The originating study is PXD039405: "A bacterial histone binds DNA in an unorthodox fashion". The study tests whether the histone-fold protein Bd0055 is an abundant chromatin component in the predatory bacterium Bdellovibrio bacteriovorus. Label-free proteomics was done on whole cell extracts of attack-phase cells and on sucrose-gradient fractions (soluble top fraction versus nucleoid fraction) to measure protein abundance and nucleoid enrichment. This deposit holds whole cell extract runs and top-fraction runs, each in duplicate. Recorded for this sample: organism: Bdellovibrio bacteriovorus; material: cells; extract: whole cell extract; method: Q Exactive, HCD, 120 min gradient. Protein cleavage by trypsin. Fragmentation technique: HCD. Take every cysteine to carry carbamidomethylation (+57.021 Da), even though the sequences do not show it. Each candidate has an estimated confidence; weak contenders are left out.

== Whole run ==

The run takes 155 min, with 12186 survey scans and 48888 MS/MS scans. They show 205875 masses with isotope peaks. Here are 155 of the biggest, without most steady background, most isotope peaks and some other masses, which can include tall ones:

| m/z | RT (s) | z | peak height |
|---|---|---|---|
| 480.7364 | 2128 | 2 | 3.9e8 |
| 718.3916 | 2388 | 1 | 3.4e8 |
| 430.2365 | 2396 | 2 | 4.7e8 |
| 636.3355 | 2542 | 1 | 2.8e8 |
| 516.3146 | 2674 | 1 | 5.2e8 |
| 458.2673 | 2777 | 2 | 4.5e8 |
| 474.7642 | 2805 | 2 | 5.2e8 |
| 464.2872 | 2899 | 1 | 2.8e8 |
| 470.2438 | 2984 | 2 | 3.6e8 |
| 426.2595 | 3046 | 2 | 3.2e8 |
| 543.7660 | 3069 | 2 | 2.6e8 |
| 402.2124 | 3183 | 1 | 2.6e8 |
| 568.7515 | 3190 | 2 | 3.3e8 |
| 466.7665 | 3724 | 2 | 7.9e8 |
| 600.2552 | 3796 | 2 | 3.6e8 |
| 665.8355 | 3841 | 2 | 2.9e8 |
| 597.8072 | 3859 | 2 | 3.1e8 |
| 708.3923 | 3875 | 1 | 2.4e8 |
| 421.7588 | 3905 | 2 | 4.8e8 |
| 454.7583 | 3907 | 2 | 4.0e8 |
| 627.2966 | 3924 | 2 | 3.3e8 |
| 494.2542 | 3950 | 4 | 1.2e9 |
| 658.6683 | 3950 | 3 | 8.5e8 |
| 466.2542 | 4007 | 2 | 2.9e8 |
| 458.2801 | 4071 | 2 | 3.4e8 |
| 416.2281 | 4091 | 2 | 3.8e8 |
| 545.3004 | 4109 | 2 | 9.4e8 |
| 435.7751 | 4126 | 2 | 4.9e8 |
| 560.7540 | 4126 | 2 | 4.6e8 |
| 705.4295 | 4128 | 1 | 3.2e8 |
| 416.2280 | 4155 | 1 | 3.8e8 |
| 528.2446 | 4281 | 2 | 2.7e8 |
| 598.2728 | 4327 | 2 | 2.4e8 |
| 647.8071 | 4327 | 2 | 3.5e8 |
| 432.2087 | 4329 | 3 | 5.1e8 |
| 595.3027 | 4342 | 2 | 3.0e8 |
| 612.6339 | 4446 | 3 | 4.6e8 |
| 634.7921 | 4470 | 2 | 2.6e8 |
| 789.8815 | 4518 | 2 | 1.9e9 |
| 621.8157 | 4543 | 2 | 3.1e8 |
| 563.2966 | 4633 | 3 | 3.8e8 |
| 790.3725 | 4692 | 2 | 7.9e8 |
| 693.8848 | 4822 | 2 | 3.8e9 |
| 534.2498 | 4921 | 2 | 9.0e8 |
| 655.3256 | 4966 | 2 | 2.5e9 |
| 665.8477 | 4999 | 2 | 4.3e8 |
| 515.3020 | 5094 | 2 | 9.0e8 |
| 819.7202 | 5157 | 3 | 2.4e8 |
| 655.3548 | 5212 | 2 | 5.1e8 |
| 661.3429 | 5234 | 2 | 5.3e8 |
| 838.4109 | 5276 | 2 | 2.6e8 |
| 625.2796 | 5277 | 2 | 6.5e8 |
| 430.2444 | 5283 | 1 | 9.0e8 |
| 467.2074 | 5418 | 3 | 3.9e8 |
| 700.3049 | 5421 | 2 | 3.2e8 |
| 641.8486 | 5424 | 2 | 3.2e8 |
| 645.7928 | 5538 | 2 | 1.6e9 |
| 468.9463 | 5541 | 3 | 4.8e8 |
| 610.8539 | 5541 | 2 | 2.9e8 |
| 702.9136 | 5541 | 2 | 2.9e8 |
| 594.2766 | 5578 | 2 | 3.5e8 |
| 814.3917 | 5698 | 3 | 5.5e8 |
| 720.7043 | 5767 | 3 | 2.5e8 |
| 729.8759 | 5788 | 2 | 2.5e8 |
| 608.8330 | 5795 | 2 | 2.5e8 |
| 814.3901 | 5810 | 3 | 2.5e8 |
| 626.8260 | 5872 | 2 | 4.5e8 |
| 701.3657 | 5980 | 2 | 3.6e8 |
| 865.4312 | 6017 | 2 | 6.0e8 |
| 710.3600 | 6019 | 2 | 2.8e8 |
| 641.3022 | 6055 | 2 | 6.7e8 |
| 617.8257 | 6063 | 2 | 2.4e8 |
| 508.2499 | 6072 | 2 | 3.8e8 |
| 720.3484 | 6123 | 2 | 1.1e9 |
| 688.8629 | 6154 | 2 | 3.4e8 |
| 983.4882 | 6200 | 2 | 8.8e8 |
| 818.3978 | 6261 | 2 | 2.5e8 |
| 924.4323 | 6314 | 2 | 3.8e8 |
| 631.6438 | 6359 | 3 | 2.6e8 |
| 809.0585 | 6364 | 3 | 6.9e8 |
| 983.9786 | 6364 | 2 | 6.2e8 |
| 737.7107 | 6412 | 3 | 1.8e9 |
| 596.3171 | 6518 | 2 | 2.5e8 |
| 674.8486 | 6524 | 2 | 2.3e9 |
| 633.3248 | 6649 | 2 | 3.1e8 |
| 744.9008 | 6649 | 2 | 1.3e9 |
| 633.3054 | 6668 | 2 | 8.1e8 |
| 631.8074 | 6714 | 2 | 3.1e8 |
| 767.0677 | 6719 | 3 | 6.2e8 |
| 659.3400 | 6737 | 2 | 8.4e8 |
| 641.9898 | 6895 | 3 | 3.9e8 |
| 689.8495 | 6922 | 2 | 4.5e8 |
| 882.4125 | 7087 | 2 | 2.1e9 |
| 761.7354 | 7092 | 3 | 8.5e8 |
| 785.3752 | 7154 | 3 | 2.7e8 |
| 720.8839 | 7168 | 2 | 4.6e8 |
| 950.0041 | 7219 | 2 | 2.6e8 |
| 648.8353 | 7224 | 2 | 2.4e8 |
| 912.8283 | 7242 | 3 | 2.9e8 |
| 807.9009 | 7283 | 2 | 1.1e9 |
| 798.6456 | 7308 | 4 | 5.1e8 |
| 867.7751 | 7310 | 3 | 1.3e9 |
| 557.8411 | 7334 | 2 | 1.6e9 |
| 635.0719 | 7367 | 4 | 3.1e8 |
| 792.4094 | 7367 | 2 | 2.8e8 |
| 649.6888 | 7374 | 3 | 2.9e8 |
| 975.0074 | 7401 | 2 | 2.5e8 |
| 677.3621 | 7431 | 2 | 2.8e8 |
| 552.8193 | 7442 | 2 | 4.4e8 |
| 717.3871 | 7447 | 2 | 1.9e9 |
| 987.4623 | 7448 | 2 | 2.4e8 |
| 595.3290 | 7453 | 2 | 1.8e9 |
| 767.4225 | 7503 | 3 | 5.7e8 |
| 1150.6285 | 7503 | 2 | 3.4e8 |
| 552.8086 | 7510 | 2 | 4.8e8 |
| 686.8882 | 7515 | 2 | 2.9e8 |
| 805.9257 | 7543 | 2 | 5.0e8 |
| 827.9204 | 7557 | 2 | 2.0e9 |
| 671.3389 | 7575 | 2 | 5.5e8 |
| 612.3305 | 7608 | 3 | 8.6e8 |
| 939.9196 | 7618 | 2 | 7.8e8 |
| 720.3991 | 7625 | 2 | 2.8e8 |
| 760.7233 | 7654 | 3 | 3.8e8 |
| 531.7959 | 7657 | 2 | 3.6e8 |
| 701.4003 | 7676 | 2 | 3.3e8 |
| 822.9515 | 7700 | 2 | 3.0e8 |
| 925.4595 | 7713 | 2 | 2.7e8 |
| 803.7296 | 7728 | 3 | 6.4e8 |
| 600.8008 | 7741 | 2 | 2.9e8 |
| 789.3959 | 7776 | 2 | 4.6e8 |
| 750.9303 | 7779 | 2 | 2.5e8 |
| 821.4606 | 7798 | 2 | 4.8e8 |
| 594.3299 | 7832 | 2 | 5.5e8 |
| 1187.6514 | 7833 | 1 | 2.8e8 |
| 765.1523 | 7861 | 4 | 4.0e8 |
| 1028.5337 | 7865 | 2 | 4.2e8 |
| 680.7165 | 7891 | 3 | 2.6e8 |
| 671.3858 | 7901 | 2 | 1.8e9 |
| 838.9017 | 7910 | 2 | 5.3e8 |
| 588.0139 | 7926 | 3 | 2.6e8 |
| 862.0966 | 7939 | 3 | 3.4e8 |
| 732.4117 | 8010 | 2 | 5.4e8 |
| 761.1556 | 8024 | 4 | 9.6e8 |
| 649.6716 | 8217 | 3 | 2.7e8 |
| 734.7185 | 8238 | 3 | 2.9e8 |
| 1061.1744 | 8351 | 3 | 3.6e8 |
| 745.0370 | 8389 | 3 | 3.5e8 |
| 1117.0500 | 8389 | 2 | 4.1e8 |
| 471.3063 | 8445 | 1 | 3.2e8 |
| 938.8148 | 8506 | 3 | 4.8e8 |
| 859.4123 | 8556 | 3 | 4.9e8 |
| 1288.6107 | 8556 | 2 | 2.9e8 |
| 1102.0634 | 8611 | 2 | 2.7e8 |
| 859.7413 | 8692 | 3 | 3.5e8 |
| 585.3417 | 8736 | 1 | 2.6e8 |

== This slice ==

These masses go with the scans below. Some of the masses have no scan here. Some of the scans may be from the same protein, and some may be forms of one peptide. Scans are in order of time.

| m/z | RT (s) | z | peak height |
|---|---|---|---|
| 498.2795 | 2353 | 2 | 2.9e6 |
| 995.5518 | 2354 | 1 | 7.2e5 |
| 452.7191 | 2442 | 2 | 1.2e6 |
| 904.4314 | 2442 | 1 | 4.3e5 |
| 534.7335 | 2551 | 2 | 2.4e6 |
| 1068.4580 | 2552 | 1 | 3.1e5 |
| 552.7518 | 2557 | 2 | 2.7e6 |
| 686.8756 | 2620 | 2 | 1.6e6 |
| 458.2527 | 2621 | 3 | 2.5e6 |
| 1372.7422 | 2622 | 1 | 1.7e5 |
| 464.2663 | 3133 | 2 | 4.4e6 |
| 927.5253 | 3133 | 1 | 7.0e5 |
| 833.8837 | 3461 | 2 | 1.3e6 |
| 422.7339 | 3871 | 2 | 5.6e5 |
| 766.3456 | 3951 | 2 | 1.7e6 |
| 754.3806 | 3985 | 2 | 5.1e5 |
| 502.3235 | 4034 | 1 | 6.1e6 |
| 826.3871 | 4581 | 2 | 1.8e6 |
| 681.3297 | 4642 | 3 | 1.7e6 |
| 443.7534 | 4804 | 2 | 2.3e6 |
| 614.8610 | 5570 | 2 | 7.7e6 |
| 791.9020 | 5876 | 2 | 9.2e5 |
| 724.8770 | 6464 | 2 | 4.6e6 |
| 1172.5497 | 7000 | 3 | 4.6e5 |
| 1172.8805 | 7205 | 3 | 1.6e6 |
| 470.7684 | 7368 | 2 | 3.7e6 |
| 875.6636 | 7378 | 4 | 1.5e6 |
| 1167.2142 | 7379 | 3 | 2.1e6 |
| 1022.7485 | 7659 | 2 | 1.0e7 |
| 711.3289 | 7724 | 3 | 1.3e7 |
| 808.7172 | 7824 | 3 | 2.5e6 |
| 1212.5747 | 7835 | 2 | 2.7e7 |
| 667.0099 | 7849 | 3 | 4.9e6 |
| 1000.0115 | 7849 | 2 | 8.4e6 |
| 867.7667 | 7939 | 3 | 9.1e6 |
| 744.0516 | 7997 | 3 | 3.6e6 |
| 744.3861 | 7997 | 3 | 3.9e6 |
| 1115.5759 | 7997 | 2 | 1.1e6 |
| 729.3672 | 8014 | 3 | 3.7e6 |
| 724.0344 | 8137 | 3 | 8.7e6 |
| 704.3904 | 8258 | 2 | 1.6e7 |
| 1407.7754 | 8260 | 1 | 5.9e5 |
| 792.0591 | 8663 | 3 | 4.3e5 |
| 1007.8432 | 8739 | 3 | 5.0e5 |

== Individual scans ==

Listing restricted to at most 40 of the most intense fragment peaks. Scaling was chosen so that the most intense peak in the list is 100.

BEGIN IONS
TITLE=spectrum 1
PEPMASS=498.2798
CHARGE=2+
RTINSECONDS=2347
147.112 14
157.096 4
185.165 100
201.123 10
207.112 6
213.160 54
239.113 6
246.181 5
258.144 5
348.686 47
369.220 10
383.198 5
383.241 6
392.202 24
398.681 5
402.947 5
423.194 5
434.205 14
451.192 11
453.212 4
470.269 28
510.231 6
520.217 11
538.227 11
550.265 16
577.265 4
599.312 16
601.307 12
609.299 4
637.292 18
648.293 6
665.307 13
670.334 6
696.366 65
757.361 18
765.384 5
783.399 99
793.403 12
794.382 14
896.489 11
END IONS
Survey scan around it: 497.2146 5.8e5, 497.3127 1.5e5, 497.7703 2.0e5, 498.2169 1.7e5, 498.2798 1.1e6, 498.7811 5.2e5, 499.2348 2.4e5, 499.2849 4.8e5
Interpreted peaks:
mz,ion
147.112,y(1)+
185.165,a(2)+
201.123,internal LS
213.160,b(2)+
246.181,y(2)+
348.686,y(6)++
383.198,y(7)-H2O++
383.241,y(3)+
392.202,y(7)++
451.192,internal PESH
470.269,y(4)+
599.312,y(5)+
696.366,y(6)+
765.384,y(7)-H2O+
783.399,y(7)+
896.489,y(8)+
Best match: VLSPESHVK
Confidence in the match: 99%
From: Vitamin B12-dependent ribonucleotide reductase (nrdJ, Q6MNP6)

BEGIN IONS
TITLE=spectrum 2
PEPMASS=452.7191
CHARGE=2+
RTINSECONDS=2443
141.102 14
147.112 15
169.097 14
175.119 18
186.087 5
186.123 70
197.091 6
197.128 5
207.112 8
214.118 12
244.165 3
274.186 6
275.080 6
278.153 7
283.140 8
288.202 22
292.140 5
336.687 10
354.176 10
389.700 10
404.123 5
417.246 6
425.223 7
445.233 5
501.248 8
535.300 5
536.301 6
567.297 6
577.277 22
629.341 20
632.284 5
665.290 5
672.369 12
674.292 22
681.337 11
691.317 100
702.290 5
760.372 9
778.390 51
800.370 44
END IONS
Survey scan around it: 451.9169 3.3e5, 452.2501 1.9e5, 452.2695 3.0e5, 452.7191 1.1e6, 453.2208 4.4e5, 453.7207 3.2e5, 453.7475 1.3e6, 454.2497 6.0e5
Interpreted peaks:
mz,ion
175.119,y(1)+
186.123,a(2)+
197.091,b(2)-NH3+
214.118,b(2)+
275.080,internal NC
288.202,y(2)+
404.123,internal NCE
417.246,y(3)+
577.277,y(4)+
674.292,y(5)-NH3+
691.317,y(5)+
Best match: NVNCEIR
Confidence in the match: 99%
From: Vitamin B12-dependent ribonucleotide reductase (nrdJ, Q6MNP6)

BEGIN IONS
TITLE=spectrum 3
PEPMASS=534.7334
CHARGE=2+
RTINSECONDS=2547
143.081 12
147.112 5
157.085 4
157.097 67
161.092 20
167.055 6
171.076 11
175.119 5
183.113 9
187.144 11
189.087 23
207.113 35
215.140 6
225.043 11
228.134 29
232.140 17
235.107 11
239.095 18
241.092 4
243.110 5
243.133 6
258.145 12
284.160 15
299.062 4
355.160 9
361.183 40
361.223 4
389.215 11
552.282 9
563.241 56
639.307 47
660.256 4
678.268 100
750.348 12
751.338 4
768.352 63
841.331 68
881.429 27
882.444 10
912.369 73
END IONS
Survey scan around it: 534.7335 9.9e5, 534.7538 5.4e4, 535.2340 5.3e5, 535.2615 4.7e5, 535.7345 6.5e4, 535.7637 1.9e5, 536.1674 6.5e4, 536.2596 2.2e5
Interpreted peaks:
mz,ion
157.097,b(2)+
175.119,y(1)+
207.113,internal AY-CO
228.134,b(3)+
232.140,y(2)+
235.107,internal AY
361.183,y(3)+
563.241,y(5)+
660.256,y(6)-H2O+
678.268,y(6)+
841.331,y(7)+
912.369,y(8)+
Best match: GVAYDSDEGR
Confidence in the match: 99%
From: Vitamin B12-dependent ribonucleotide reductase (nrdJ, Q6MNP6)
Likely interfering peptide: STIESYNQK [z=2] - y(1)+ 147.112, b(2)+ 189.087, y(3)+ 389.215, y(4)+ 552.282, y(5)+ 639.307, y(6)+ 768.352

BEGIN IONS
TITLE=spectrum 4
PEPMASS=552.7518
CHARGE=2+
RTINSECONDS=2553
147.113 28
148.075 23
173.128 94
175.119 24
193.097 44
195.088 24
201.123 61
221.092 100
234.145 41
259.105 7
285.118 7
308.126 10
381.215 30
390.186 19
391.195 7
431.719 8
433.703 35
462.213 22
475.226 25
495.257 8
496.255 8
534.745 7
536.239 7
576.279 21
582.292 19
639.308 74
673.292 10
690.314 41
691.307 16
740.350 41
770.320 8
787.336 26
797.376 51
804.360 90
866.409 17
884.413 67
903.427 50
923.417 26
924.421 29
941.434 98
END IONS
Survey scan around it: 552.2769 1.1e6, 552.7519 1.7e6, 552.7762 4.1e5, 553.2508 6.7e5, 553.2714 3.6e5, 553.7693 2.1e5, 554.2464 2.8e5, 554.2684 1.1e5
Interpreted peaks:
mz,ion
147.113,y(1)+
193.097,a(2)+
221.092,b(2)+
234.145,y(2)+
259.105,internal GSN
308.126,b(3)+
381.215,y(3)+
390.186,y(8)-H2O++
433.703,y(9)-H2O++
462.213,y(10)-H2O++
495.257,y(4)+
582.292,y(5)+
639.308,y(6)+
740.350,y(7)+
797.376,y(8)+
866.409,y(9)-H2O+
884.413,y(9)+
923.417,y(10)-H2O+
924.421,y(10)-H2O+ M+1
941.434,y(10)+
Best match: YGSGTGSNFSK
Confidence in the match: 99%
From: Vitamin B12-dependent ribonucleotide reductase (nrdJ, Q6MNP6)

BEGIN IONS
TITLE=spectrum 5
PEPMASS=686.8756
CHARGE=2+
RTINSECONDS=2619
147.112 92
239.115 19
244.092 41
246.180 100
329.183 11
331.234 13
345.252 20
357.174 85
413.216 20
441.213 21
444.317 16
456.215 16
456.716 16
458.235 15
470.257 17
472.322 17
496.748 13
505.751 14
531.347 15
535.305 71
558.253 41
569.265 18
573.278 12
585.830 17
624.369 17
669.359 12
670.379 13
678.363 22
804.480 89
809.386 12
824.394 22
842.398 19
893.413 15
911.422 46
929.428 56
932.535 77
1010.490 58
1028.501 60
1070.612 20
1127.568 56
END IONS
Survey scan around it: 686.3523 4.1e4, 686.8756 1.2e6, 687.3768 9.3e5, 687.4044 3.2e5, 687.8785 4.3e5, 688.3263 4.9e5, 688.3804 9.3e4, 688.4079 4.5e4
Interpreted peaks:
mz,ion
147.112,y(1)+
239.115,internal TH
246.180,y(2)+
345.252,y(3)+
413.216,a(4)+
441.213,b(4)+
444.317,y(4)+
456.215,b(9)-H2O++
456.716,b(9)-H2O++ M+1
505.751,b(10)-H2O++
531.347,y(5)+
535.305,y(10)++
569.265,b(5)+
585.830,y(11)++
678.363,p-NH3++
804.480,y(8)+
824.394,b(8)-H2O+
842.398,b(8)+
911.422,b(9)-H2O+
929.428,b(9)+
932.535,y(9)+
1010.490,b(10)-H2O+
1028.501,b(10)+
1127.568,b(11)+
Best match: TTTHQSSVSVVVK
Confidence in the match: 99%
From: Transcriptional regulator (Bd1425, Q6MN38)

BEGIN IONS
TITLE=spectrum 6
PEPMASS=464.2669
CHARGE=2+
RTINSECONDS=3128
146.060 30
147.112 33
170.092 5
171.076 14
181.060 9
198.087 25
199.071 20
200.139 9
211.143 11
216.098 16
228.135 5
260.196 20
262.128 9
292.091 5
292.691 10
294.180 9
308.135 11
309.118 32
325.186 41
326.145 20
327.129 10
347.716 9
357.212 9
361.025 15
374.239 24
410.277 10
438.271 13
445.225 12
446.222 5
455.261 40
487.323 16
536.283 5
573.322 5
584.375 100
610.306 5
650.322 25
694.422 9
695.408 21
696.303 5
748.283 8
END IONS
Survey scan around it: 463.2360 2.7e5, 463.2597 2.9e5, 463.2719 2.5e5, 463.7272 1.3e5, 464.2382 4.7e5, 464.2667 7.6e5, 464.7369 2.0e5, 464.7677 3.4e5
Interpreted peaks:
mz,ion
147.112,y(1)+
198.087,b(2)-H2O+
199.071,b(2)-NH3+
200.139,internal LN-CO
211.143,internal PL
216.098,b(2)+
228.135,internal LN
260.196,y(2)+
292.691,y(5)++
325.186,internal PLN
326.145,b(3)-H2O+
327.129,b(3)-NH3+
357.212,y(3)-NH3+
374.239,y(3)+
438.271,internal PLNL
455.261,p-H2O++
487.323,y(4)+
536.283,b(5)-H2O+
584.375,y(5)+
650.322,b(6)-H2O+
695.408,y(6)-NH3+
Best match: QSQPLNLK
Confidence in the match: 99%
From: Vitamin B12-dependent ribonucleotide reductase (nrdJ, Q6MNP6)

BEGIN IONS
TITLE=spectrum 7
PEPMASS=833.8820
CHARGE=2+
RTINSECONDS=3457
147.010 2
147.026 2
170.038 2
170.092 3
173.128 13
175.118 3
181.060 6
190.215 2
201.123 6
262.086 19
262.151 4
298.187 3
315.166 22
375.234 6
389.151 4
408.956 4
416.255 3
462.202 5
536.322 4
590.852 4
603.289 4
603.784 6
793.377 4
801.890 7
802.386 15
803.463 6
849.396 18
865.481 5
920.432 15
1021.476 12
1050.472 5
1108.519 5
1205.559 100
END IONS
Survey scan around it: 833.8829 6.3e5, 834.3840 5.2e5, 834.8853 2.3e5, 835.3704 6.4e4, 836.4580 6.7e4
Interpreted peaks:
mz,ion
173.128,a(2)+
175.118,y(1)+
201.123,b(2)+
262.086,internal NM(+15.99)
262.151,y(2)+
315.166,b(3)+
375.234,y(3)+
462.202,b(4)+
603.289,y(11)++
849.396,y(7)+
920.432,y(8)+
1021.476,y(9)+
1108.519,y(10)+
1205.559,y(11)+
Best match: TVNM(+15.99)PSTATEEDISR
Confidence in the match: 99%
From: Vitamin B12-dependent ribonucleotide reductase (nrdJ, Q6MNP6)

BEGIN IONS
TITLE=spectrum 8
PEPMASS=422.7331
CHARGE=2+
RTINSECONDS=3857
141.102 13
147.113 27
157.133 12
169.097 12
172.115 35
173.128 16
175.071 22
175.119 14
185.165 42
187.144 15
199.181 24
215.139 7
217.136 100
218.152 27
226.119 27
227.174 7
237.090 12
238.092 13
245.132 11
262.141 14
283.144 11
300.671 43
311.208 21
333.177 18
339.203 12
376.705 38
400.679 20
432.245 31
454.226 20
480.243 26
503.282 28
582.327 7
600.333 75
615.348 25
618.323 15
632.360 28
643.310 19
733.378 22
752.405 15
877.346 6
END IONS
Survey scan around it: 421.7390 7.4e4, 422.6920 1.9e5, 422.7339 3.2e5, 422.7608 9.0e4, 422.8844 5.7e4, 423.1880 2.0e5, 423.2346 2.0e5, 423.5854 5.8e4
Interpreted peaks:
mz,ion
147.113,y(1)+
217.136,a(2)+
226.119,internal PAG
245.132,b(2)+
262.141,y(2)+
300.671,y(6)++
339.203,internal LPAG
432.245,y(4)+
454.226,internal PAGID
503.282,y(5)+
582.327,y(6)-H2O+
600.333,y(6)+
Best match: MLPAGIDK
Confidence in the match: 99%
From: Vitamin B12-dependent ribonucleotide reductase (nrdJ, Q6MNP6)

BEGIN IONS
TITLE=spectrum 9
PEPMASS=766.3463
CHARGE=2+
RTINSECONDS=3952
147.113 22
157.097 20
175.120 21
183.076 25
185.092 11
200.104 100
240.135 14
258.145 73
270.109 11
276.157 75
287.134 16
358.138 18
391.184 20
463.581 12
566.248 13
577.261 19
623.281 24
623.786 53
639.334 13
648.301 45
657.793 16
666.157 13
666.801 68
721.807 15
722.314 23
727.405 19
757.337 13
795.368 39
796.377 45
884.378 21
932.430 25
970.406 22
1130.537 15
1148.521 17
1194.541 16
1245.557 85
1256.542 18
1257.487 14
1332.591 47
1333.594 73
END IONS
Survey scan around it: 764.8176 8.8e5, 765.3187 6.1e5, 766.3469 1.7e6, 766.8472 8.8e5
Interpreted peaks:
mz,ion
147.113,y(1)+
157.097,internal SP-CO
183.076,b(2)-NH3+
185.092,internal SP
200.104,b(2)+
258.145,y(2)-H2O+
270.109,b(3)-NH3+
276.157,y(2)+
287.134,b(3)+
391.184,y(3)+
566.248,y(9)-NH3++
577.261,y(4)+
623.281,y(10)++
648.301,y(5)+
657.793,y(11)-H2O++
666.801,y(11)++
722.314,y(12)-NH3++
757.337,p-H2O++
795.368,y(6)+
932.430,y(7)+
1148.521,y(9)+
1245.557,y(10)+
1256.542,b(11)+
1332.591,y(11)+
1333.594,y(11)+ M+1
Best match: AQSPSEHFAWDEK
Confidence in the match: 99%
From: Vitamin B12-dependent ribonucleotide reductase (nrdJ, Q6MNP6)

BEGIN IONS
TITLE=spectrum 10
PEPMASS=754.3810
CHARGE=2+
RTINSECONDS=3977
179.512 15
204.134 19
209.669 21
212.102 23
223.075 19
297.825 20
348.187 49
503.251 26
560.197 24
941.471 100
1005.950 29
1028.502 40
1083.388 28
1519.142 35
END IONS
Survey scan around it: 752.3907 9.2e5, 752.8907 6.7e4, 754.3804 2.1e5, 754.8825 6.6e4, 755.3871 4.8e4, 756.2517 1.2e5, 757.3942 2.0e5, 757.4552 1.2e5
Interpreted peaks:
mz,ion
204.134,y(2)+
212.102,b(2)-H2O+
348.187,y(4)+
941.471,y(9)+
1028.502,y(10)+
Best match: QTLHSPSYFVSGGK
Confidence in the match: 90%
From: Vitamin B12-dependent ribonucleotide reductase (nrdJ, Q6MNP6)

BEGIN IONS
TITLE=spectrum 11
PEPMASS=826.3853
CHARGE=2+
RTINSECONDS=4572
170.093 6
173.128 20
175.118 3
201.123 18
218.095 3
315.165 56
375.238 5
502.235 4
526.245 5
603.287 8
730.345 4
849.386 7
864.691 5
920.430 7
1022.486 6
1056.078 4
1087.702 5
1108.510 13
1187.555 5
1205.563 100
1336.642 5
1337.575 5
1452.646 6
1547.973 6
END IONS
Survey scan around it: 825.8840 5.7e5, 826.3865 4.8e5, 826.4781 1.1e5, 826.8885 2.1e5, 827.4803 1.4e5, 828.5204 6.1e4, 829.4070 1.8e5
Interpreted peaks:
mz,ion
173.128,a(2)+
175.118,y(1)+
201.123,b(2)+
315.165,b(3)+
375.238,y(3)+
502.235,y(9)-H2O++
603.287,y(11)++
849.386,y(7)+
920.430,y(8)+
1108.510,y(10)+
1187.555,y(11)-H2O+
1205.563,y(11)+
Best match: TVNMPSTATEEDISR via the M+1 peak
Confidence in the match: 99%
From: Vitamin B12-dependent ribonucleotide reductase (nrdJ, Q6MNP6)

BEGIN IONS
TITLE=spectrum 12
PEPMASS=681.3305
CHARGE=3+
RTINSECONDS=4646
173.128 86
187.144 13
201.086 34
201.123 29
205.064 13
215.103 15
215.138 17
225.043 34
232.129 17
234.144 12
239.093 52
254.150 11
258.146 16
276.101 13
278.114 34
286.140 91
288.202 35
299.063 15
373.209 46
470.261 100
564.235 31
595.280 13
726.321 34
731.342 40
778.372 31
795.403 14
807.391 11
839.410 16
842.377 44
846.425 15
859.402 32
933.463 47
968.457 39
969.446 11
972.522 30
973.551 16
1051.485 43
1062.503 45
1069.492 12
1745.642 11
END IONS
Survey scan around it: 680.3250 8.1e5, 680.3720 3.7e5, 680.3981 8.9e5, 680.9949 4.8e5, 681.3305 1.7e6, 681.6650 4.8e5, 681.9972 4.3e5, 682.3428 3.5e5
Interpreted peaks:
mz,ion
173.128,a(2)+
187.144,internal TL-CO
201.123,b(2)+
215.138,internal TL
258.146,y(2)-H2O+
373.209,y(3)+
470.261,y(4)+
595.280,b(5)+
726.321,b(6)+
731.342,y(6)+
795.403,y(7)-CH4SO+
839.410,b(7)+
842.377,y(7)-NH3+
859.402,y(7)+
968.457,b(8)+
1051.485,b(9)-H2O+
1069.492,b(9)+
Best match: TVQEHMIETLQNM(+15.99)PPEK via the M+1 peak
Confidence in the match: 99%
From: Transcriptional regulator (Bd1425, Q6MN38)

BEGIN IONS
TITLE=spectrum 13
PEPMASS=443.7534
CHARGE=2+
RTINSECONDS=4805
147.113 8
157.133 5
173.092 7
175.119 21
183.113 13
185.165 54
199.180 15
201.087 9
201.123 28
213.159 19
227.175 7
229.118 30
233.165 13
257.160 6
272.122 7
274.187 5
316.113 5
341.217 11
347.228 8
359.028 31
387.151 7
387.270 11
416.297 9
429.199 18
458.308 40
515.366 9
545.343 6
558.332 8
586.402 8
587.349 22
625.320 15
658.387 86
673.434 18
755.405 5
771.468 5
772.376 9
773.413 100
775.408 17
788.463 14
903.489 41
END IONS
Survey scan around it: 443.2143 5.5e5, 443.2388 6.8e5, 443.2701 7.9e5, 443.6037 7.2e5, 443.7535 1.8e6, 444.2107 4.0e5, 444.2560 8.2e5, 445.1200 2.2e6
Interpreted peaks:
mz,ion
173.092,internal AE-CO
175.119,y(1)+
185.165,internal LV-CO
201.087,internal AE
201.123,a(2)+
213.159,internal LV
229.118,b(2)+
257.160,y(2)-NH3+
272.122,internal AEA
274.187,y(2)+
316.113,internal DAE
387.151,internal DAEA
387.270,y(3)+
429.199,b(4)+
458.308,y(4)+
587.349,y(5)+
658.387,y(6)+
755.405,y(7)-H2O+
773.413,y(7)+
Best match: IDAEALVR
Confidence in the match: 99%
From: Uncharacterized protein (Bd2293, Q6MKT9)

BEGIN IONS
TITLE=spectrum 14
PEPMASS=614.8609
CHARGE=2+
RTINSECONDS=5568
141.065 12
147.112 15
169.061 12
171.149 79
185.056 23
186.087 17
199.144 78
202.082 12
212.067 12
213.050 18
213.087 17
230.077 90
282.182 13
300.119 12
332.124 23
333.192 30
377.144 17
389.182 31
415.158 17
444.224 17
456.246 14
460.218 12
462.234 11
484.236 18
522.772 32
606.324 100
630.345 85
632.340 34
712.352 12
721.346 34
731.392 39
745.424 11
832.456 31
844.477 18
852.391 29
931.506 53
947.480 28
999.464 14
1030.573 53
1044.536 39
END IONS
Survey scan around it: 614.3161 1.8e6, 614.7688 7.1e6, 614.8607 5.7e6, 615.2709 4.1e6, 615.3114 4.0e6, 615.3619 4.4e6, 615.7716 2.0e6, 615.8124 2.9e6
Interpreted peaks:
mz,ion
147.112,y(1)+
171.149,a(2)+
199.144,b(2)+
484.236,internal PSGLE
630.345,y(6)+
731.392,y(7)+
844.477,y(8)+
931.506,y(9)+
1030.573,y(10)+
Best match: VVVSLTPSGLEK
Confidence in the match: 99%
From: Transcriptional regulator (Bd1425, Q6MN38)
Likely interfering peptide: ANPDSLAVEWK [z=2] - b(2)+ 186.087, y(2)+ 333.192, y(3)+ 462.234, y(5)+ 632.340, y(6)+ 745.424, y(7)+ 832.456, y(8)+ 947.480, y(9)+ 1044.536

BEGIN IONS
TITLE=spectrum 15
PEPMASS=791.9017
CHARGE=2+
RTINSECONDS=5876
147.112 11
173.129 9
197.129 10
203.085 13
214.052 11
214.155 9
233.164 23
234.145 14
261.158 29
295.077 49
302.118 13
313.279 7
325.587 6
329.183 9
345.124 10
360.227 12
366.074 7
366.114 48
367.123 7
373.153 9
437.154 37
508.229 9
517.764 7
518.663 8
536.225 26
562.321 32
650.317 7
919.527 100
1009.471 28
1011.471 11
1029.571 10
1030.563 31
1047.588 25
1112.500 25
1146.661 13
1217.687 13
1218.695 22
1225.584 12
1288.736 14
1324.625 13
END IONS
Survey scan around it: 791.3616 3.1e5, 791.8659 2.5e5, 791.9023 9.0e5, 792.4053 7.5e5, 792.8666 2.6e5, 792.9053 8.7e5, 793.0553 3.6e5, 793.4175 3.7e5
Interpreted peaks:
mz,ion
147.112,y(1)+
233.164,internal FI-CO
234.145,y(2)+
261.158,internal FI
295.077,b(2)+
302.118,b(3)-CH4SO+
329.183,internal ISGA
366.114,b(3)+
373.153,b(4)-CH4SO+
437.154,b(4)+
508.229,a(5)+
536.225,b(5)+
562.321,y(6)+
919.527,y(9)+
1029.571,y(10)-H2O+
1030.563,y(10)-NH3+
1047.588,y(10)+
1146.661,y(11)+
1217.687,y(12)+
1288.736,y(13)+
Best match: M(+15.99)M(+15.99)AAVQPFISGAISK
Confidence in the match: 99%
From: Vitamin B12-dependent ribonucleotide reductase (nrdJ, Q6MNP6)

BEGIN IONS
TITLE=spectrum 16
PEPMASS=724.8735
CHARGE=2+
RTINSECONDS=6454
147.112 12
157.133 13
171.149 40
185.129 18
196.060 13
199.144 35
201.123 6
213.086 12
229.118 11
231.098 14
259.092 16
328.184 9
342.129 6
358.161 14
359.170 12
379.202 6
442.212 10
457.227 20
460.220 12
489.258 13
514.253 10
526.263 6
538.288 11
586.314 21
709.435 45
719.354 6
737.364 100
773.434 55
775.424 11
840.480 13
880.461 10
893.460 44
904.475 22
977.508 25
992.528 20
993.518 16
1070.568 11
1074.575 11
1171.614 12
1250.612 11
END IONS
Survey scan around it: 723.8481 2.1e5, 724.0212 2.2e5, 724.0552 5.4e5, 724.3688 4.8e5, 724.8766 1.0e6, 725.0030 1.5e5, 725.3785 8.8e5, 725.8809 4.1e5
Interpreted peaks:
mz,ion
147.112,y(1)+
171.149,a(2)+
199.144,b(2)+
201.123,internal VE-CO
229.118,internal VE
231.098,internal EE-CO
259.092,internal EE
328.184,b(3)+
358.161,internal VEE
359.170,internal PNF
379.202,y(3)+
457.227,b(4)+
460.220,internal PNFT
526.263,y(4)+
538.288,b(5)-H2O+
719.354,y(6)-H2O+
737.364,y(6)+
893.460,y(8)+
992.528,y(9)+
1070.568,b(10)+
1171.614,b(11)+
1250.612,y(11)+
Best match: VVEEVGVPNFTMK
Confidence in the match: 99%
From: Vitamin B12-dependent ribonucleotide reductase (nrdJ, Q6MNP6)

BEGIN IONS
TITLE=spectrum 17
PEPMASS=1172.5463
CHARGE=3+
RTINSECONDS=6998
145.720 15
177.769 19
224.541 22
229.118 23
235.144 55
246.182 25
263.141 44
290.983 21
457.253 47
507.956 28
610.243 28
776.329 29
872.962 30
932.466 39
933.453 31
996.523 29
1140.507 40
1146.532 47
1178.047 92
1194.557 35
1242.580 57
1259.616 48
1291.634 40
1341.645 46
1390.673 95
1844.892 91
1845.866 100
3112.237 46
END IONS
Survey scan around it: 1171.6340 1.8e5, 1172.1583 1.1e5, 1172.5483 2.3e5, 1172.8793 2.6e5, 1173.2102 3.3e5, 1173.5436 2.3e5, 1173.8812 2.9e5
Interpreted peaks:
mz,ion
235.144,a(2)+
263.141,b(2)+
457.253,y(4)+
932.466,y(9)+
1194.557,y(11)+
1242.580,b(12)-NH3+
1390.673,y(13)+
1844.892,y(17)+
Best match: YVEENNSVVGAPQM(+15.99)HPEDLPVFDTATAMPGQR
Confidence in the match: 60%
Alternatives: none of these (40%)
From: Vitamin B12-dependent ribonucleotide reductase (nrdJ, Q6MNP6), if the peptide is right

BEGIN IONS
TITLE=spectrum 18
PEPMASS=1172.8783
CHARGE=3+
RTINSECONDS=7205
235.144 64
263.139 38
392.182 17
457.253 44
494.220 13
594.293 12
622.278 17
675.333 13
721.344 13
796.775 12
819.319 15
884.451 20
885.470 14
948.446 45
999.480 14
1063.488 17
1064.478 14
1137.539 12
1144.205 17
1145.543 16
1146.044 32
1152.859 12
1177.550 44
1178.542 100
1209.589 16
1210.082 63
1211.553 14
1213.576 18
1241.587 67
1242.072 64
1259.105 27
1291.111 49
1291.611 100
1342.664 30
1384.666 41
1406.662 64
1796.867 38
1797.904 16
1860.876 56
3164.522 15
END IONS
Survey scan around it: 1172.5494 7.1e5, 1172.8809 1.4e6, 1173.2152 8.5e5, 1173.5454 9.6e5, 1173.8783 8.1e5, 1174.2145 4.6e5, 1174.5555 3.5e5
Interpreted peaks:
mz,ion
235.144,a(2)+
263.139,b(2)+
392.182,b(3)+
457.253,y(4)+
494.220,internal PQMH
675.333,y(6)+
819.319,b(7)-NH3+
948.446,y(9)+
999.480,y(18)++
1063.488,y(10)+
1145.543,y(21)-CH4SO++
1146.044,y(21)-CH4SO++ M+1
1177.550,y(21)++
1241.587,y(23)++
1291.111,y(24)++
1291.611,y(12)-H2O+
1406.662,y(13)+
1860.876,y(17)+
Best match: YVEENNSVVGAPQMHPEDLPVFDTATAM(+15.99)PGQR via the M+1 peak
Confidence in the match: 75%
Alternatives: YVEEN(+0.98)NSVVGAPQMHPEDLPVFDTATAM(+15.99)PGQR (5%); YVEENN(+0.98)SVVGAPQMHPEDLPVFDTATAM(+15.99)PGQR (5%)
From: Vitamin B12-dependent ribonucleotide reductase (nrdJ, Q6MNP6)

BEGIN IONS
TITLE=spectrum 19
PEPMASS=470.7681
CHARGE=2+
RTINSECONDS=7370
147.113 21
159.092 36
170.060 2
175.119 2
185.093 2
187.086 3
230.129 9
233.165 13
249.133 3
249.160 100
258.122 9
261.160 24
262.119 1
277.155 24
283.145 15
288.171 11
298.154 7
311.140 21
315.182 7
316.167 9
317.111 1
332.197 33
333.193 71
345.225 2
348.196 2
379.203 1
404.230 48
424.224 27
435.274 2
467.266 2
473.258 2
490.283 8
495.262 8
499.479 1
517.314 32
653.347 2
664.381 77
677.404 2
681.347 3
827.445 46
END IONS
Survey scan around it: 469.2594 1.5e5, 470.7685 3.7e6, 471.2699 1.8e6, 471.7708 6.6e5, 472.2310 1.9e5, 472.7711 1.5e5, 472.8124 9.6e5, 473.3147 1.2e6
Interpreted peaks:
mz,ion
147.113,y(1)+
159.092,imm. W
230.129,internal AW-CO
233.165,internal FL-CO
249.160,a(2)+
258.122,internal AW
261.160,internal FL
277.155,b(2)+
283.145,internal YF-CO
311.140,internal YF
315.182,y(2)-H2O+
316.167,y(2)-NH3+
332.197,internal FLA
333.193,y(2)+
404.230,y(3)+
424.224,b(3)+
495.262,internal YFLA
517.314,y(4)+
664.381,y(5)+
827.445,y(6)+
Best match: IYFLAWK
Confidence in the match: 99%
From: Vitamin B12-dependent ribonucleotide reductase (nrdJ, Q6MNP6)

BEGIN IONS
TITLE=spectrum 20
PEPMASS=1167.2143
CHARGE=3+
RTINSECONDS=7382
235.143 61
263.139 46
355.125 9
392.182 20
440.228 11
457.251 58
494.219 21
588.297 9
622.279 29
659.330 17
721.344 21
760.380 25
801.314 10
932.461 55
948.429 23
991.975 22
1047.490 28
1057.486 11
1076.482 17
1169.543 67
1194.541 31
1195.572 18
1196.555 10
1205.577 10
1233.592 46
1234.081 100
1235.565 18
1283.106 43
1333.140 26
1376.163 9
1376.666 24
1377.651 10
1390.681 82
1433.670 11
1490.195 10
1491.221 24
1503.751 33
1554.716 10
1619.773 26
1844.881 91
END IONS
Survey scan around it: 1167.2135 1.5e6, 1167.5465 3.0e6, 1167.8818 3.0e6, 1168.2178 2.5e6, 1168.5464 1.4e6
Interpreted peaks:
mz,ion
235.143,a(2)+
263.139,b(2)+
392.182,b(3)+
440.228,y(4)-NH3+
457.251,y(4)+
494.219,internal PQMH
588.297,y(5)+
659.330,y(6)+
760.380,y(7)+
932.461,y(9)+
1047.490,y(10)+
1169.543,y(21)++
1194.541,y(11)+
1196.555,y(22)-NH3++
1233.592,y(23)++
1283.106,y(24)++
1376.163,y(26)++
1376.666,y(26)++ M+1
1390.681,y(13)+
1490.195,y(28)++
1503.751,y(14)+
1554.716,y(29)++
1844.881,y(17)+
Best match: YVEENNSVVGAPQMHPEDLPVFDTATAMPGQR
Confidence in the match: 99%
From: Vitamin B12-dependent ribonucleotide reductase (nrdJ, Q6MNP6)

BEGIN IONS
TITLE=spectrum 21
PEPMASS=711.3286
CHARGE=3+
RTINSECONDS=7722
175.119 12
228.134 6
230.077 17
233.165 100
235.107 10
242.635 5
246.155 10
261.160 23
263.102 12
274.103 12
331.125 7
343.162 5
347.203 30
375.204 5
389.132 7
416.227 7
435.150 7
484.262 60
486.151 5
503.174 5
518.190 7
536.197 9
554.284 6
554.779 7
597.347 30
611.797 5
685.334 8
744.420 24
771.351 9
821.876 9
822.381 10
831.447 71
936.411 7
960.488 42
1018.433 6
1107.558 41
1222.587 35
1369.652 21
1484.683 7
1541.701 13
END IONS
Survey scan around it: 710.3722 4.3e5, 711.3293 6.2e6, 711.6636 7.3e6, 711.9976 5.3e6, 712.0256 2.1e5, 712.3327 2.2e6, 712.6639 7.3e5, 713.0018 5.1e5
Interpreted peaks:
mz,ion
175.119,y(1)+
228.134,internal LN
230.077,internal ND
233.165,a(2)+
235.107,internal SF
242.635,y(4)++
246.155,y(2)+
261.160,b(2)+
263.102,internal DF
274.103,internal DTG
331.125,internal NDT
343.162,internal LND
347.203,y(3)+
375.204,b(3)+
389.132,internal DTGD
416.227,y(7)++
435.150,internal GDFD
484.262,y(4)+
554.284,y(9)++
597.347,y(5)+
611.797,y(10)++
685.334,y(11)++
744.420,y(6)+
771.351,y(13)++
821.876,y(14)++
822.381,y(14)++ M+1
831.447,y(7)+
936.411,y(16)++
960.488,y(8)+
1107.558,y(9)+
1222.587,y(10)+
1369.652,y(11)+
1484.683,y(12)+
1541.701,y(13)+
Best match: FLNDTGDFDFESFIHTAR
Confidence in the match: 99%
From: Vitamin B12-dependent ribonucleotide reductase (nrdJ, Q6MNP6)

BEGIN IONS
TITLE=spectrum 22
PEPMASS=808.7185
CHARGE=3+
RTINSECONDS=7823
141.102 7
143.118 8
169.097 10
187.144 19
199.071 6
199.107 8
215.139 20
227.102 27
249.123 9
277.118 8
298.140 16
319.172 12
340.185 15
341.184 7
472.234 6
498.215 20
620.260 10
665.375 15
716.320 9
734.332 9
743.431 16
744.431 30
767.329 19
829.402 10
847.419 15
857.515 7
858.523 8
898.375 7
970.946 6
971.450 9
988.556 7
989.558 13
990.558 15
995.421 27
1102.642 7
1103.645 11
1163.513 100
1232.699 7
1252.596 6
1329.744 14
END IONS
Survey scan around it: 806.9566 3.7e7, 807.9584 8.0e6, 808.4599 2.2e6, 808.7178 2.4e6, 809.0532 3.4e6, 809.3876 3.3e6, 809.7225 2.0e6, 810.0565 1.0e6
Interpreted peaks:
mz,ion
141.102,internal PA-CO
169.097,internal PA
249.123,a(2)+
277.118,b(2)+
319.172,y(3)+
498.215,y(9)++
620.260,y(6)+
716.320,b(7)-H2O+
734.332,b(7)+
767.329,y(7)+
829.402,b(8)-H2O+
847.419,b(8)+
898.375,y(8)+
995.421,y(9)+
1163.513,y(11)+
Best match: EFVTEAGIVESVPAPMFGEDSGR
Confidence in the match: 90%
From: Transcriptional regulator (Bd1425, Q6MN38)

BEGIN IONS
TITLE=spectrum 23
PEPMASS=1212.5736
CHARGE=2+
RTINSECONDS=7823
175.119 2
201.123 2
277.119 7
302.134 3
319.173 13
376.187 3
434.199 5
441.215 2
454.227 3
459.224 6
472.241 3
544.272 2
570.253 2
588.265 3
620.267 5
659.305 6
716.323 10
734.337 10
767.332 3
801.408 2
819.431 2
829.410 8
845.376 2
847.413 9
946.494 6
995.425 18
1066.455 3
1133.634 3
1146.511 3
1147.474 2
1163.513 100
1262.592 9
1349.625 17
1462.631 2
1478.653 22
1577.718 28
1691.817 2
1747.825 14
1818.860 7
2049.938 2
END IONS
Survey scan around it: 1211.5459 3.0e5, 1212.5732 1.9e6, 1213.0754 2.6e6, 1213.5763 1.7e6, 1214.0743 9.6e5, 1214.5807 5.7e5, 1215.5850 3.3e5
The same neutral mass as scan 22, in a different charge state and at about the same time. Shared peaks include that scan's b(2)+, b(7)+, b(8)+, y(3)+, y(6)+, y(7)+, y(9)+ and y(11)+.
Interpreted peaks:
mz,ion
175.119,y(1)+
201.123,internal VT
277.119,b(2)+
302.134,internal TEA
319.173,y(3)+
376.187,b(3)+
434.199,y(4)+
459.224,b(4)-H2O+
588.265,b(5)-H2O+
620.267,y(6)+
659.305,b(6)-H2O+
716.323,b(7)-H2O+
734.337,b(7)+
767.332,y(7)+
829.410,b(8)-H2O+
847.413,b(8)+
946.494,b(9)+
995.425,y(9)+
1066.455,y(10)+
1163.513,y(11)+
1262.592,y(12)+
1349.625,y(13)+
1478.653,y(14)+
1577.718,y(15)+
1747.825,y(17)+
1818.860,y(18)+
Best match: EFVTEAGIVESVPAPMFGEDSGR
Confidence in the match: 99%
From: Transcriptional regulator (Bd1425, Q6MN38)

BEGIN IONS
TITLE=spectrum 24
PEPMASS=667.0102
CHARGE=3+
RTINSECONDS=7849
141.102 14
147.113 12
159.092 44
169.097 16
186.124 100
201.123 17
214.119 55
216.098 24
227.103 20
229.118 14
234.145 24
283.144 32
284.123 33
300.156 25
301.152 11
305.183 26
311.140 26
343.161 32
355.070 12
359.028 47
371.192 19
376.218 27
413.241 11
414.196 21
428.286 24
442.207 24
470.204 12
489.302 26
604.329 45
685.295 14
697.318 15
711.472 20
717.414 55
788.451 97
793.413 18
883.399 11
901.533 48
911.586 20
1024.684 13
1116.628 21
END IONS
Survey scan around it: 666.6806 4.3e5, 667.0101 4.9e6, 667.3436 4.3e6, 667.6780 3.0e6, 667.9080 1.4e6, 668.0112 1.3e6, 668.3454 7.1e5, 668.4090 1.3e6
Interpreted peaks:
mz,ion
141.102,internal AP-CO
147.113,y(1)+
159.092,imm. W
169.097,internal AP
186.124,a(2)+
201.123,internal VE-CO
214.119,b(2)+
216.098,internal SQ
227.103,internal PE
229.118,internal VE
234.145,y(2)+
284.123,internal PEG
300.156,internal VEA
305.183,y(3)+
343.161,b(3)+
371.192,internal DIAA
376.218,y(4)+
413.241,internal LAID
414.196,b(4)+
470.204,internal PEGW
489.302,y(5)+
604.329,y(6)+
685.295,internal PEGWSQ
697.318,b(7)+
717.414,y(7)+
788.451,y(8)+
793.413,y(15)++
883.399,b(8)+
901.533,y(9)+
1116.628,y(11)+
Best match: NVEAPEGWSQLAIDIAASK
Confidence in the match: 99%
From: Vitamin B12-dependent ribonucleotide reductase (nrdJ, Q6MNP6)

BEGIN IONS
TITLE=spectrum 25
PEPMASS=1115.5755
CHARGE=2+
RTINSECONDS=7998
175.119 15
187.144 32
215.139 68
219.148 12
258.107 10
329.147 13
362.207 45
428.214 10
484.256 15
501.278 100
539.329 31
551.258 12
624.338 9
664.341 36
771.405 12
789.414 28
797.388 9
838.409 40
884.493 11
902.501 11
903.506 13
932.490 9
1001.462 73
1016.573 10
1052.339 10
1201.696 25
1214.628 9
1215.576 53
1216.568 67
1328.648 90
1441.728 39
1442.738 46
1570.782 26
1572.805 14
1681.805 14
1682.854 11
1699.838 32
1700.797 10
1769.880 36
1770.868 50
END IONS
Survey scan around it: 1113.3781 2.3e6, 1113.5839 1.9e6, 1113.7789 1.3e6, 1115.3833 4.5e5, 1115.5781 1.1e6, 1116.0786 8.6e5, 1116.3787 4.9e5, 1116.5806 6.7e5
Interpreted peaks:
mz,ion
175.119,y(1)+
187.144,a(2)+
215.139,b(2)+
258.107,internal QE
329.147,internal AQE
362.207,b(3)+
428.214,internal VAQE
484.256,y(4)-NH3+
501.278,y(4)+
664.341,y(5)+
771.405,b(7)-H2O+
789.414,b(7)+
838.409,y(7)+
884.493,b(8)-H2O+
902.501,b(8)+
1001.462,y(8)+
1215.576,y(10)+
1328.648,y(11)+
1441.728,y(12)+
1442.738,y(12)+ M+1
1570.782,y(13)+
1681.805,y(14)-NH3+
1769.880,y(15)+
Best match: TLFVAQEILVDYSSYPTQR
Confidence in the match: 99%
From: Vitamin B12-dependent ribonucleotide reductase (nrdJ, Q6MNP6)

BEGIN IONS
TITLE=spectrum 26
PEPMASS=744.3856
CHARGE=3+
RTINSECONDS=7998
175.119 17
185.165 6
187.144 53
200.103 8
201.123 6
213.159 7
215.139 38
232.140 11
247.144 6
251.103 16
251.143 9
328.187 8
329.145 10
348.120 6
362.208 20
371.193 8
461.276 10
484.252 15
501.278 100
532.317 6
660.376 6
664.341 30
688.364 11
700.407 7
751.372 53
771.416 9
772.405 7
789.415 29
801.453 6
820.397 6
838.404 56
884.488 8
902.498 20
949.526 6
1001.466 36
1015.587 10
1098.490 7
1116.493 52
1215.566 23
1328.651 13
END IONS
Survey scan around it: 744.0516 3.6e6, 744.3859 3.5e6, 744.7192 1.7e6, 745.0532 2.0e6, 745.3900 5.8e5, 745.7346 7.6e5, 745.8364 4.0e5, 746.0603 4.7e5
Interpreted peaks:
mz,ion
175.119,y(1)+
185.165,internal LV-CO
187.144,a(2)+
200.103,internal AQ
213.159,internal LV
215.139,b(2)+
247.144,internal FV
251.103,internal YS
251.143,y(4)++
328.187,internal LVD
329.145,internal AQE
362.208,b(3)+
371.193,internal QEI
461.276,b(4)+
484.252,y(4)-NH3+
501.278,y(4)+
532.317,b(5)+
660.376,b(6)+
664.341,y(5)+
751.372,y(6)+
789.415,b(7)+
820.397,y(7)-H2O+
838.404,y(7)+
884.488,b(8)-H2O+
902.498,b(8)+
1001.466,y(8)+
1015.587,b(9)+
1098.490,y(9)-H2O+
1116.493,y(9)+
1215.566,y(10)+
1328.651,y(11)+
Best match: TLFVAQEILVDYSSYPTQR via the M+1 peak
Confidence in the match: 99%
From: Vitamin B12-dependent ribonucleotide reductase (nrdJ, Q6MNP6)

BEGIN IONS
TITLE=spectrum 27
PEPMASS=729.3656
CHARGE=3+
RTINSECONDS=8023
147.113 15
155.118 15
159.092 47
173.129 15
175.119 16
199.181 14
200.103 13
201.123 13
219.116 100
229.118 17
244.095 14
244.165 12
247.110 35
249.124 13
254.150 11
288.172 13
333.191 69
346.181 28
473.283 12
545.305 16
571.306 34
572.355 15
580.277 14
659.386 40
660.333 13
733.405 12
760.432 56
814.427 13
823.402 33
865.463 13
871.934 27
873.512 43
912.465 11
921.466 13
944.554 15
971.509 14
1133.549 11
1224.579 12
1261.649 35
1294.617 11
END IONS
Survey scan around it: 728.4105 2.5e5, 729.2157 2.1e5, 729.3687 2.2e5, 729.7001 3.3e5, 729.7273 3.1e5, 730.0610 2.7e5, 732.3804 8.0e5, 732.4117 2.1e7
Interpreted peaks:
mz,ion
147.113,y(1)+
159.092,imm. W
201.123,internal DI-CO
219.116,a(2)+
229.118,internal DI
247.110,b(2)+
333.191,y(2)+
346.181,b(3)+
823.402,y(6)+
1261.649,y(10)+
Best match: M(+15.99)VVVDIDHPEVLDFIDWK
Confidence in the match: 90%
From: Vitamin B12-dependent ribonucleotide reductase (nrdJ, Q6MNP6)

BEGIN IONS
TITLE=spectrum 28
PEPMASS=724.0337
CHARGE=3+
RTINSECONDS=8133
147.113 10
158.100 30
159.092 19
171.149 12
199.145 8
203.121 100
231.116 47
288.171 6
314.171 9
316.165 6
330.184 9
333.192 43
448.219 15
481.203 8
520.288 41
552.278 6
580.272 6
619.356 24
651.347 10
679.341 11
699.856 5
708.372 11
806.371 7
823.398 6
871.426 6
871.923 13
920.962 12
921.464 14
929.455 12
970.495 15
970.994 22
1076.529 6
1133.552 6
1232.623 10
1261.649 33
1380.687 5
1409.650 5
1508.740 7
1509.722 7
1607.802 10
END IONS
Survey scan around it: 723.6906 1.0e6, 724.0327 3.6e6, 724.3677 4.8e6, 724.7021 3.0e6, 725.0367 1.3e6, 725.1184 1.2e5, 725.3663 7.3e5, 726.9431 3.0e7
Relative to scan 27, this peptide measures about 16.00 Da lighter. Recurring here: that scan's y(1)+, y(2)+, y(6)+ and y(10)+. Moved by the same mass: that scan's b(2)+ to 231.116, b(3)+ to 330.184.
Interpreted peaks:
mz,ion
147.113,y(1)+
159.092,imm. W
171.149,internal VV-CO
199.145,internal VV
203.121,a(2)+
231.116,b(2)+
314.171,internal VVD
316.165,y(2)-NH3+
330.184,b(3)+
333.192,y(2)+
448.219,y(3)+
481.203,internal DIDH
699.856,y(11)++
708.372,y(5)+
806.371,y(6)-NH3+
823.398,y(6)+
871.426,y(14)++
871.923,y(14)++ M+1
920.962,y(15)++
921.464,y(15)++ M+1
970.495,y(16)++
970.994,y(16)++ M+1
1261.649,y(10)+
1380.687,y(11)-H2O+
Best match: MVVVDIDHPEVLDFIDWK
Confidence in the match: 99%
From: Vitamin B12-dependent ribonucleotide reductase (nrdJ, Q6MNP6)

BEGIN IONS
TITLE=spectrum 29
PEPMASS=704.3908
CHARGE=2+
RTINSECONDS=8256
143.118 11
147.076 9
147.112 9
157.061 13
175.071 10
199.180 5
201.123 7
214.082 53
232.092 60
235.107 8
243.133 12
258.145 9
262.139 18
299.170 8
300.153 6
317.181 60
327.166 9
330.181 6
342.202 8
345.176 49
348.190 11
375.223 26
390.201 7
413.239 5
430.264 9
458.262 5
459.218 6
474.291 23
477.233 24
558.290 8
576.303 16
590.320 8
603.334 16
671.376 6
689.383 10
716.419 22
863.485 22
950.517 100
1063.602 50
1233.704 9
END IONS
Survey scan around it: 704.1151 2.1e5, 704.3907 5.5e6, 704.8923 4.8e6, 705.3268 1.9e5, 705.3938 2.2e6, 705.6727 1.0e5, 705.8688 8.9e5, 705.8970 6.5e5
Interpreted peaks:
mz,ion
147.076,a(2)+
147.112,y(1)+
157.061,b(2)-H2O+
175.071,b(2)+
201.123,internal IS
214.082,b(3)-H2O+
232.092,b(3)+
235.107,internal SF
243.133,internal LE
258.145,internal SGL
262.139,y(2)+
317.181,a(4)+
327.166,b(4)-H2O+
330.181,internal ISF-H2O
342.202,internal LEV
345.176,b(4)+
348.190,internal ISF
375.223,y(3)+
390.201,internal FLE
430.264,a(5)+
458.262,b(5)+
474.291,y(4)+
477.233,internal SFLE
603.334,y(5)+
716.419,y(6)+
863.485,y(7)+
950.517,y(8)+
1063.602,y(9)+
1233.704,y(11)+
Best match: SSGLISFLEVLDK
Confidence in the match: 99%
From: Vitamin B12-dependent ribonucleotide reductase (nrdJ, Q6MNP6)

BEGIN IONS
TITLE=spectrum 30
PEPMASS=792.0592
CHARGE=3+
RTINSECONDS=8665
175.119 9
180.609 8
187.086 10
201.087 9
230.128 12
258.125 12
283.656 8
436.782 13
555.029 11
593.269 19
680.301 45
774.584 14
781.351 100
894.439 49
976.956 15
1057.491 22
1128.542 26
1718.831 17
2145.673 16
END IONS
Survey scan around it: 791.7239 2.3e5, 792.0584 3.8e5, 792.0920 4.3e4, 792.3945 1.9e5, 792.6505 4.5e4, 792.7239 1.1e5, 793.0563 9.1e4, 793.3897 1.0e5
Interpreted peaks:
mz,ion
175.119,y(1)+
230.128,a(2)+
258.125,b(2)+
593.269,y(5)+
680.301,y(6)+
781.351,y(7)+
894.439,y(8)+
1057.491,y(9)+
1128.542,y(10)+
Best match: AWAGALTSLMSGVAYLTSSEMAR via the M+1 peak
Confidence in the match: 80%
Alternatives: AWAGALTALM(+15.99)SGVAYLTSSEMAR via the M+1 peak (10%)
From: Vitamin B12-dependent ribonucleotide reductase (nrdJ, Q6MNP6), if the peptide is right

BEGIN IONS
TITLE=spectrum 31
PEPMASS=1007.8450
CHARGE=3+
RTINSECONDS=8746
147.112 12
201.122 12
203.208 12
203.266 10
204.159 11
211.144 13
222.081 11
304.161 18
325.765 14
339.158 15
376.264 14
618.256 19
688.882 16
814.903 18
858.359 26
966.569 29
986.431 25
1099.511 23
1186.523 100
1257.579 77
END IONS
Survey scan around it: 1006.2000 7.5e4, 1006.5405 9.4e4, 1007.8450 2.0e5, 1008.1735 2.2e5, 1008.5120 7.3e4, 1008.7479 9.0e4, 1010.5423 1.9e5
Interpreted peaks:
mz,ion
201.122,internal SL
304.161,y(2)+
858.359,y(6)+
966.569,b(10)+
986.431,y(7)+
1099.511,y(8)+
1186.523,y(9)+
1257.579,y(10)+
Best match: LVGGGEIQIVNQSVDAALASLQYFEDER
Confidence in the match: 90%
From: Vitamin B12-dependent ribonucleotide reductase (nrdJ, Q6MNP6)

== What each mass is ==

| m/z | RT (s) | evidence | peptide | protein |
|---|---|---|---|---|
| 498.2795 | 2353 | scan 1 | VLSPESHVK | nrdJ |
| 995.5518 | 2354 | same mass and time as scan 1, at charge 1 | VLSPESHVK | nrdJ |
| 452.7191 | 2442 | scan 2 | NVNCEIR | nrdJ |
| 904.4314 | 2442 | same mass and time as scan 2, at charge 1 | NVNCEIR | nrdJ |
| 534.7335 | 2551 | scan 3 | GVAYDSDEGR | nrdJ |
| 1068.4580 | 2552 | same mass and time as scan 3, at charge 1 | GVAYDSDEGR | nrdJ |
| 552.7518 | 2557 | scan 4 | YGSGTGSNFSK | nrdJ |
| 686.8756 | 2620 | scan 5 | TTTHQSSVSVVVK | Transcriptional regulator (Q6MN38) |
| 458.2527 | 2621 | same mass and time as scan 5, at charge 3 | TTTHQSSVSVVVK | Transcriptional regulator (Q6MN38) |
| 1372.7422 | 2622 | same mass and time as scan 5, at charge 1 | TTTHQSSVSVVVK | Transcriptional regulator (Q6MN38) |
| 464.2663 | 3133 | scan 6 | QSQPLNLK | nrdJ |
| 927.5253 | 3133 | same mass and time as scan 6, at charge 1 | QSQPLNLK | nrdJ |
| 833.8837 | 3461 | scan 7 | TVNM(+15.99)PSTATEEDISR | nrdJ |
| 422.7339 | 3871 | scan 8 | MLPAGIDK | nrdJ |
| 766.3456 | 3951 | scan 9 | AQSPSEHFAWDEK | nrdJ |
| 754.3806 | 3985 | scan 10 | QTLHSPSYFVSGGK | nrdJ |
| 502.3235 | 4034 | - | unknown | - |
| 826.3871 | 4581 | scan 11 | TVNMPSTATEEDISR via the M+1 peak | nrdJ |
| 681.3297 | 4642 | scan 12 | TVQEHMIETLQNM(+15.99)PPEK via the M+1 peak | Transcriptional regulator (Q6MN38) |
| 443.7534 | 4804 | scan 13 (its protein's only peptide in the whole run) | IDAEALVR | Uncharacterized protein (Q6MKT9) (rests on one peptide) |
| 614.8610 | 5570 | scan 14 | VVVSLTPSGLEK | Transcriptional regulator (Q6MN38) |
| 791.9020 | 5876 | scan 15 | M(+15.99)M(+15.99)AAVQPFISGAISK | nrdJ |
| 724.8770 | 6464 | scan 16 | VVEEVGVPNFTMK | nrdJ |
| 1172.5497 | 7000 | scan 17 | YVEENNSVVGAPQM(+15.99)HPEDLPVFDTATAMPGQR (uncertain) | nrdJ, if the peptide is right |
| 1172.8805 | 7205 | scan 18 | YVEENNSVVGAPQMHPEDLPVFDTATAM(+15.99)PGQR via the M+1 peak (uncertain) | nrdJ |
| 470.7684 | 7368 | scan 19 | IYFLAWK | nrdJ |
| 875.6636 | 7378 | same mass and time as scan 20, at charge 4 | YVEENNSVVGAPQMHPEDLPVFDTATAMPGQR | nrdJ |
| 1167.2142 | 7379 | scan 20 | YVEENNSVVGAPQMHPEDLPVFDTATAMPGQR | nrdJ |
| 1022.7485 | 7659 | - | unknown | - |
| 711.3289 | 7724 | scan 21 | FLNDTGDFDFESFIHTAR | nrdJ |
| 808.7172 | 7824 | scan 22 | EFVTEAGIVESVPAPMFGEDSGR | Transcriptional regulator (Q6MN38) |
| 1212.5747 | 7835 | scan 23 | EFVTEAGIVESVPAPMFGEDSGR | Transcriptional regulator (Q6MN38) |
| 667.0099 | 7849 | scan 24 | NVEAPEGWSQLAIDIAASK | nrdJ |
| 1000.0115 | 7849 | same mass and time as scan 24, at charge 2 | NVEAPEGWSQLAIDIAASK | nrdJ |
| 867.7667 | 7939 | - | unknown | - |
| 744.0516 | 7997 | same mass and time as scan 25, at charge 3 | TLFVAQEILVDYSSYPTQR | nrdJ |
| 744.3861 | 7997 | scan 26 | TLFVAQEILVDYSSYPTQR via the M+1 peak | nrdJ |
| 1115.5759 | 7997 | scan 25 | TLFVAQEILVDYSSYPTQR | nrdJ |
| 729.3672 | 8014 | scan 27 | M(+15.99)VVVDIDHPEVLDFIDWK | nrdJ |
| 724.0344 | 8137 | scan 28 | MVVVDIDHPEVLDFIDWK | nrdJ |
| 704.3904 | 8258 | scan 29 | SSGLISFLEVLDK | nrdJ |
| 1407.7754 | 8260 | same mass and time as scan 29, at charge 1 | SSGLISFLEVLDK | nrdJ |
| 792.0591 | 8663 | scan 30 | AWAGALTSLMSGVAYLTSSEMAR via the M+1 peak (uncertain) | nrdJ, if the peptide is right |
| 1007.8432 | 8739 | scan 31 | LVGGGEIQIVNQSVDAALASLQYFEDER | nrdJ |

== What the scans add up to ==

- Scans 1, 2, 3, 4, 6, 7, 8, 9, 10, 11, 15, 16, 18, 19, 20, 21, 24, 25, 26, 27, 28, 29 and 31: 19 peptides of Vitamin B12-dependent ribonucleotide reductase (nrdJ, Q6MNP6). These scans cover residues 4-17, 27-33, 45-63, 141-153, 197-207, 221-233, 250-267, 399-435, 461-470, 526-533, 588-615, 621-698, 713-720 and 725-737 of its 764 residues. Scans 17 and 30 may belong here too.
- Scans 5, 12, 14, 22 and 23: 4 peptides of Transcriptional regulator (Bd1425, Q6MN38). These scans cover residues 50-62, 82-93, 100-116 and 126-148 of its 148 residues.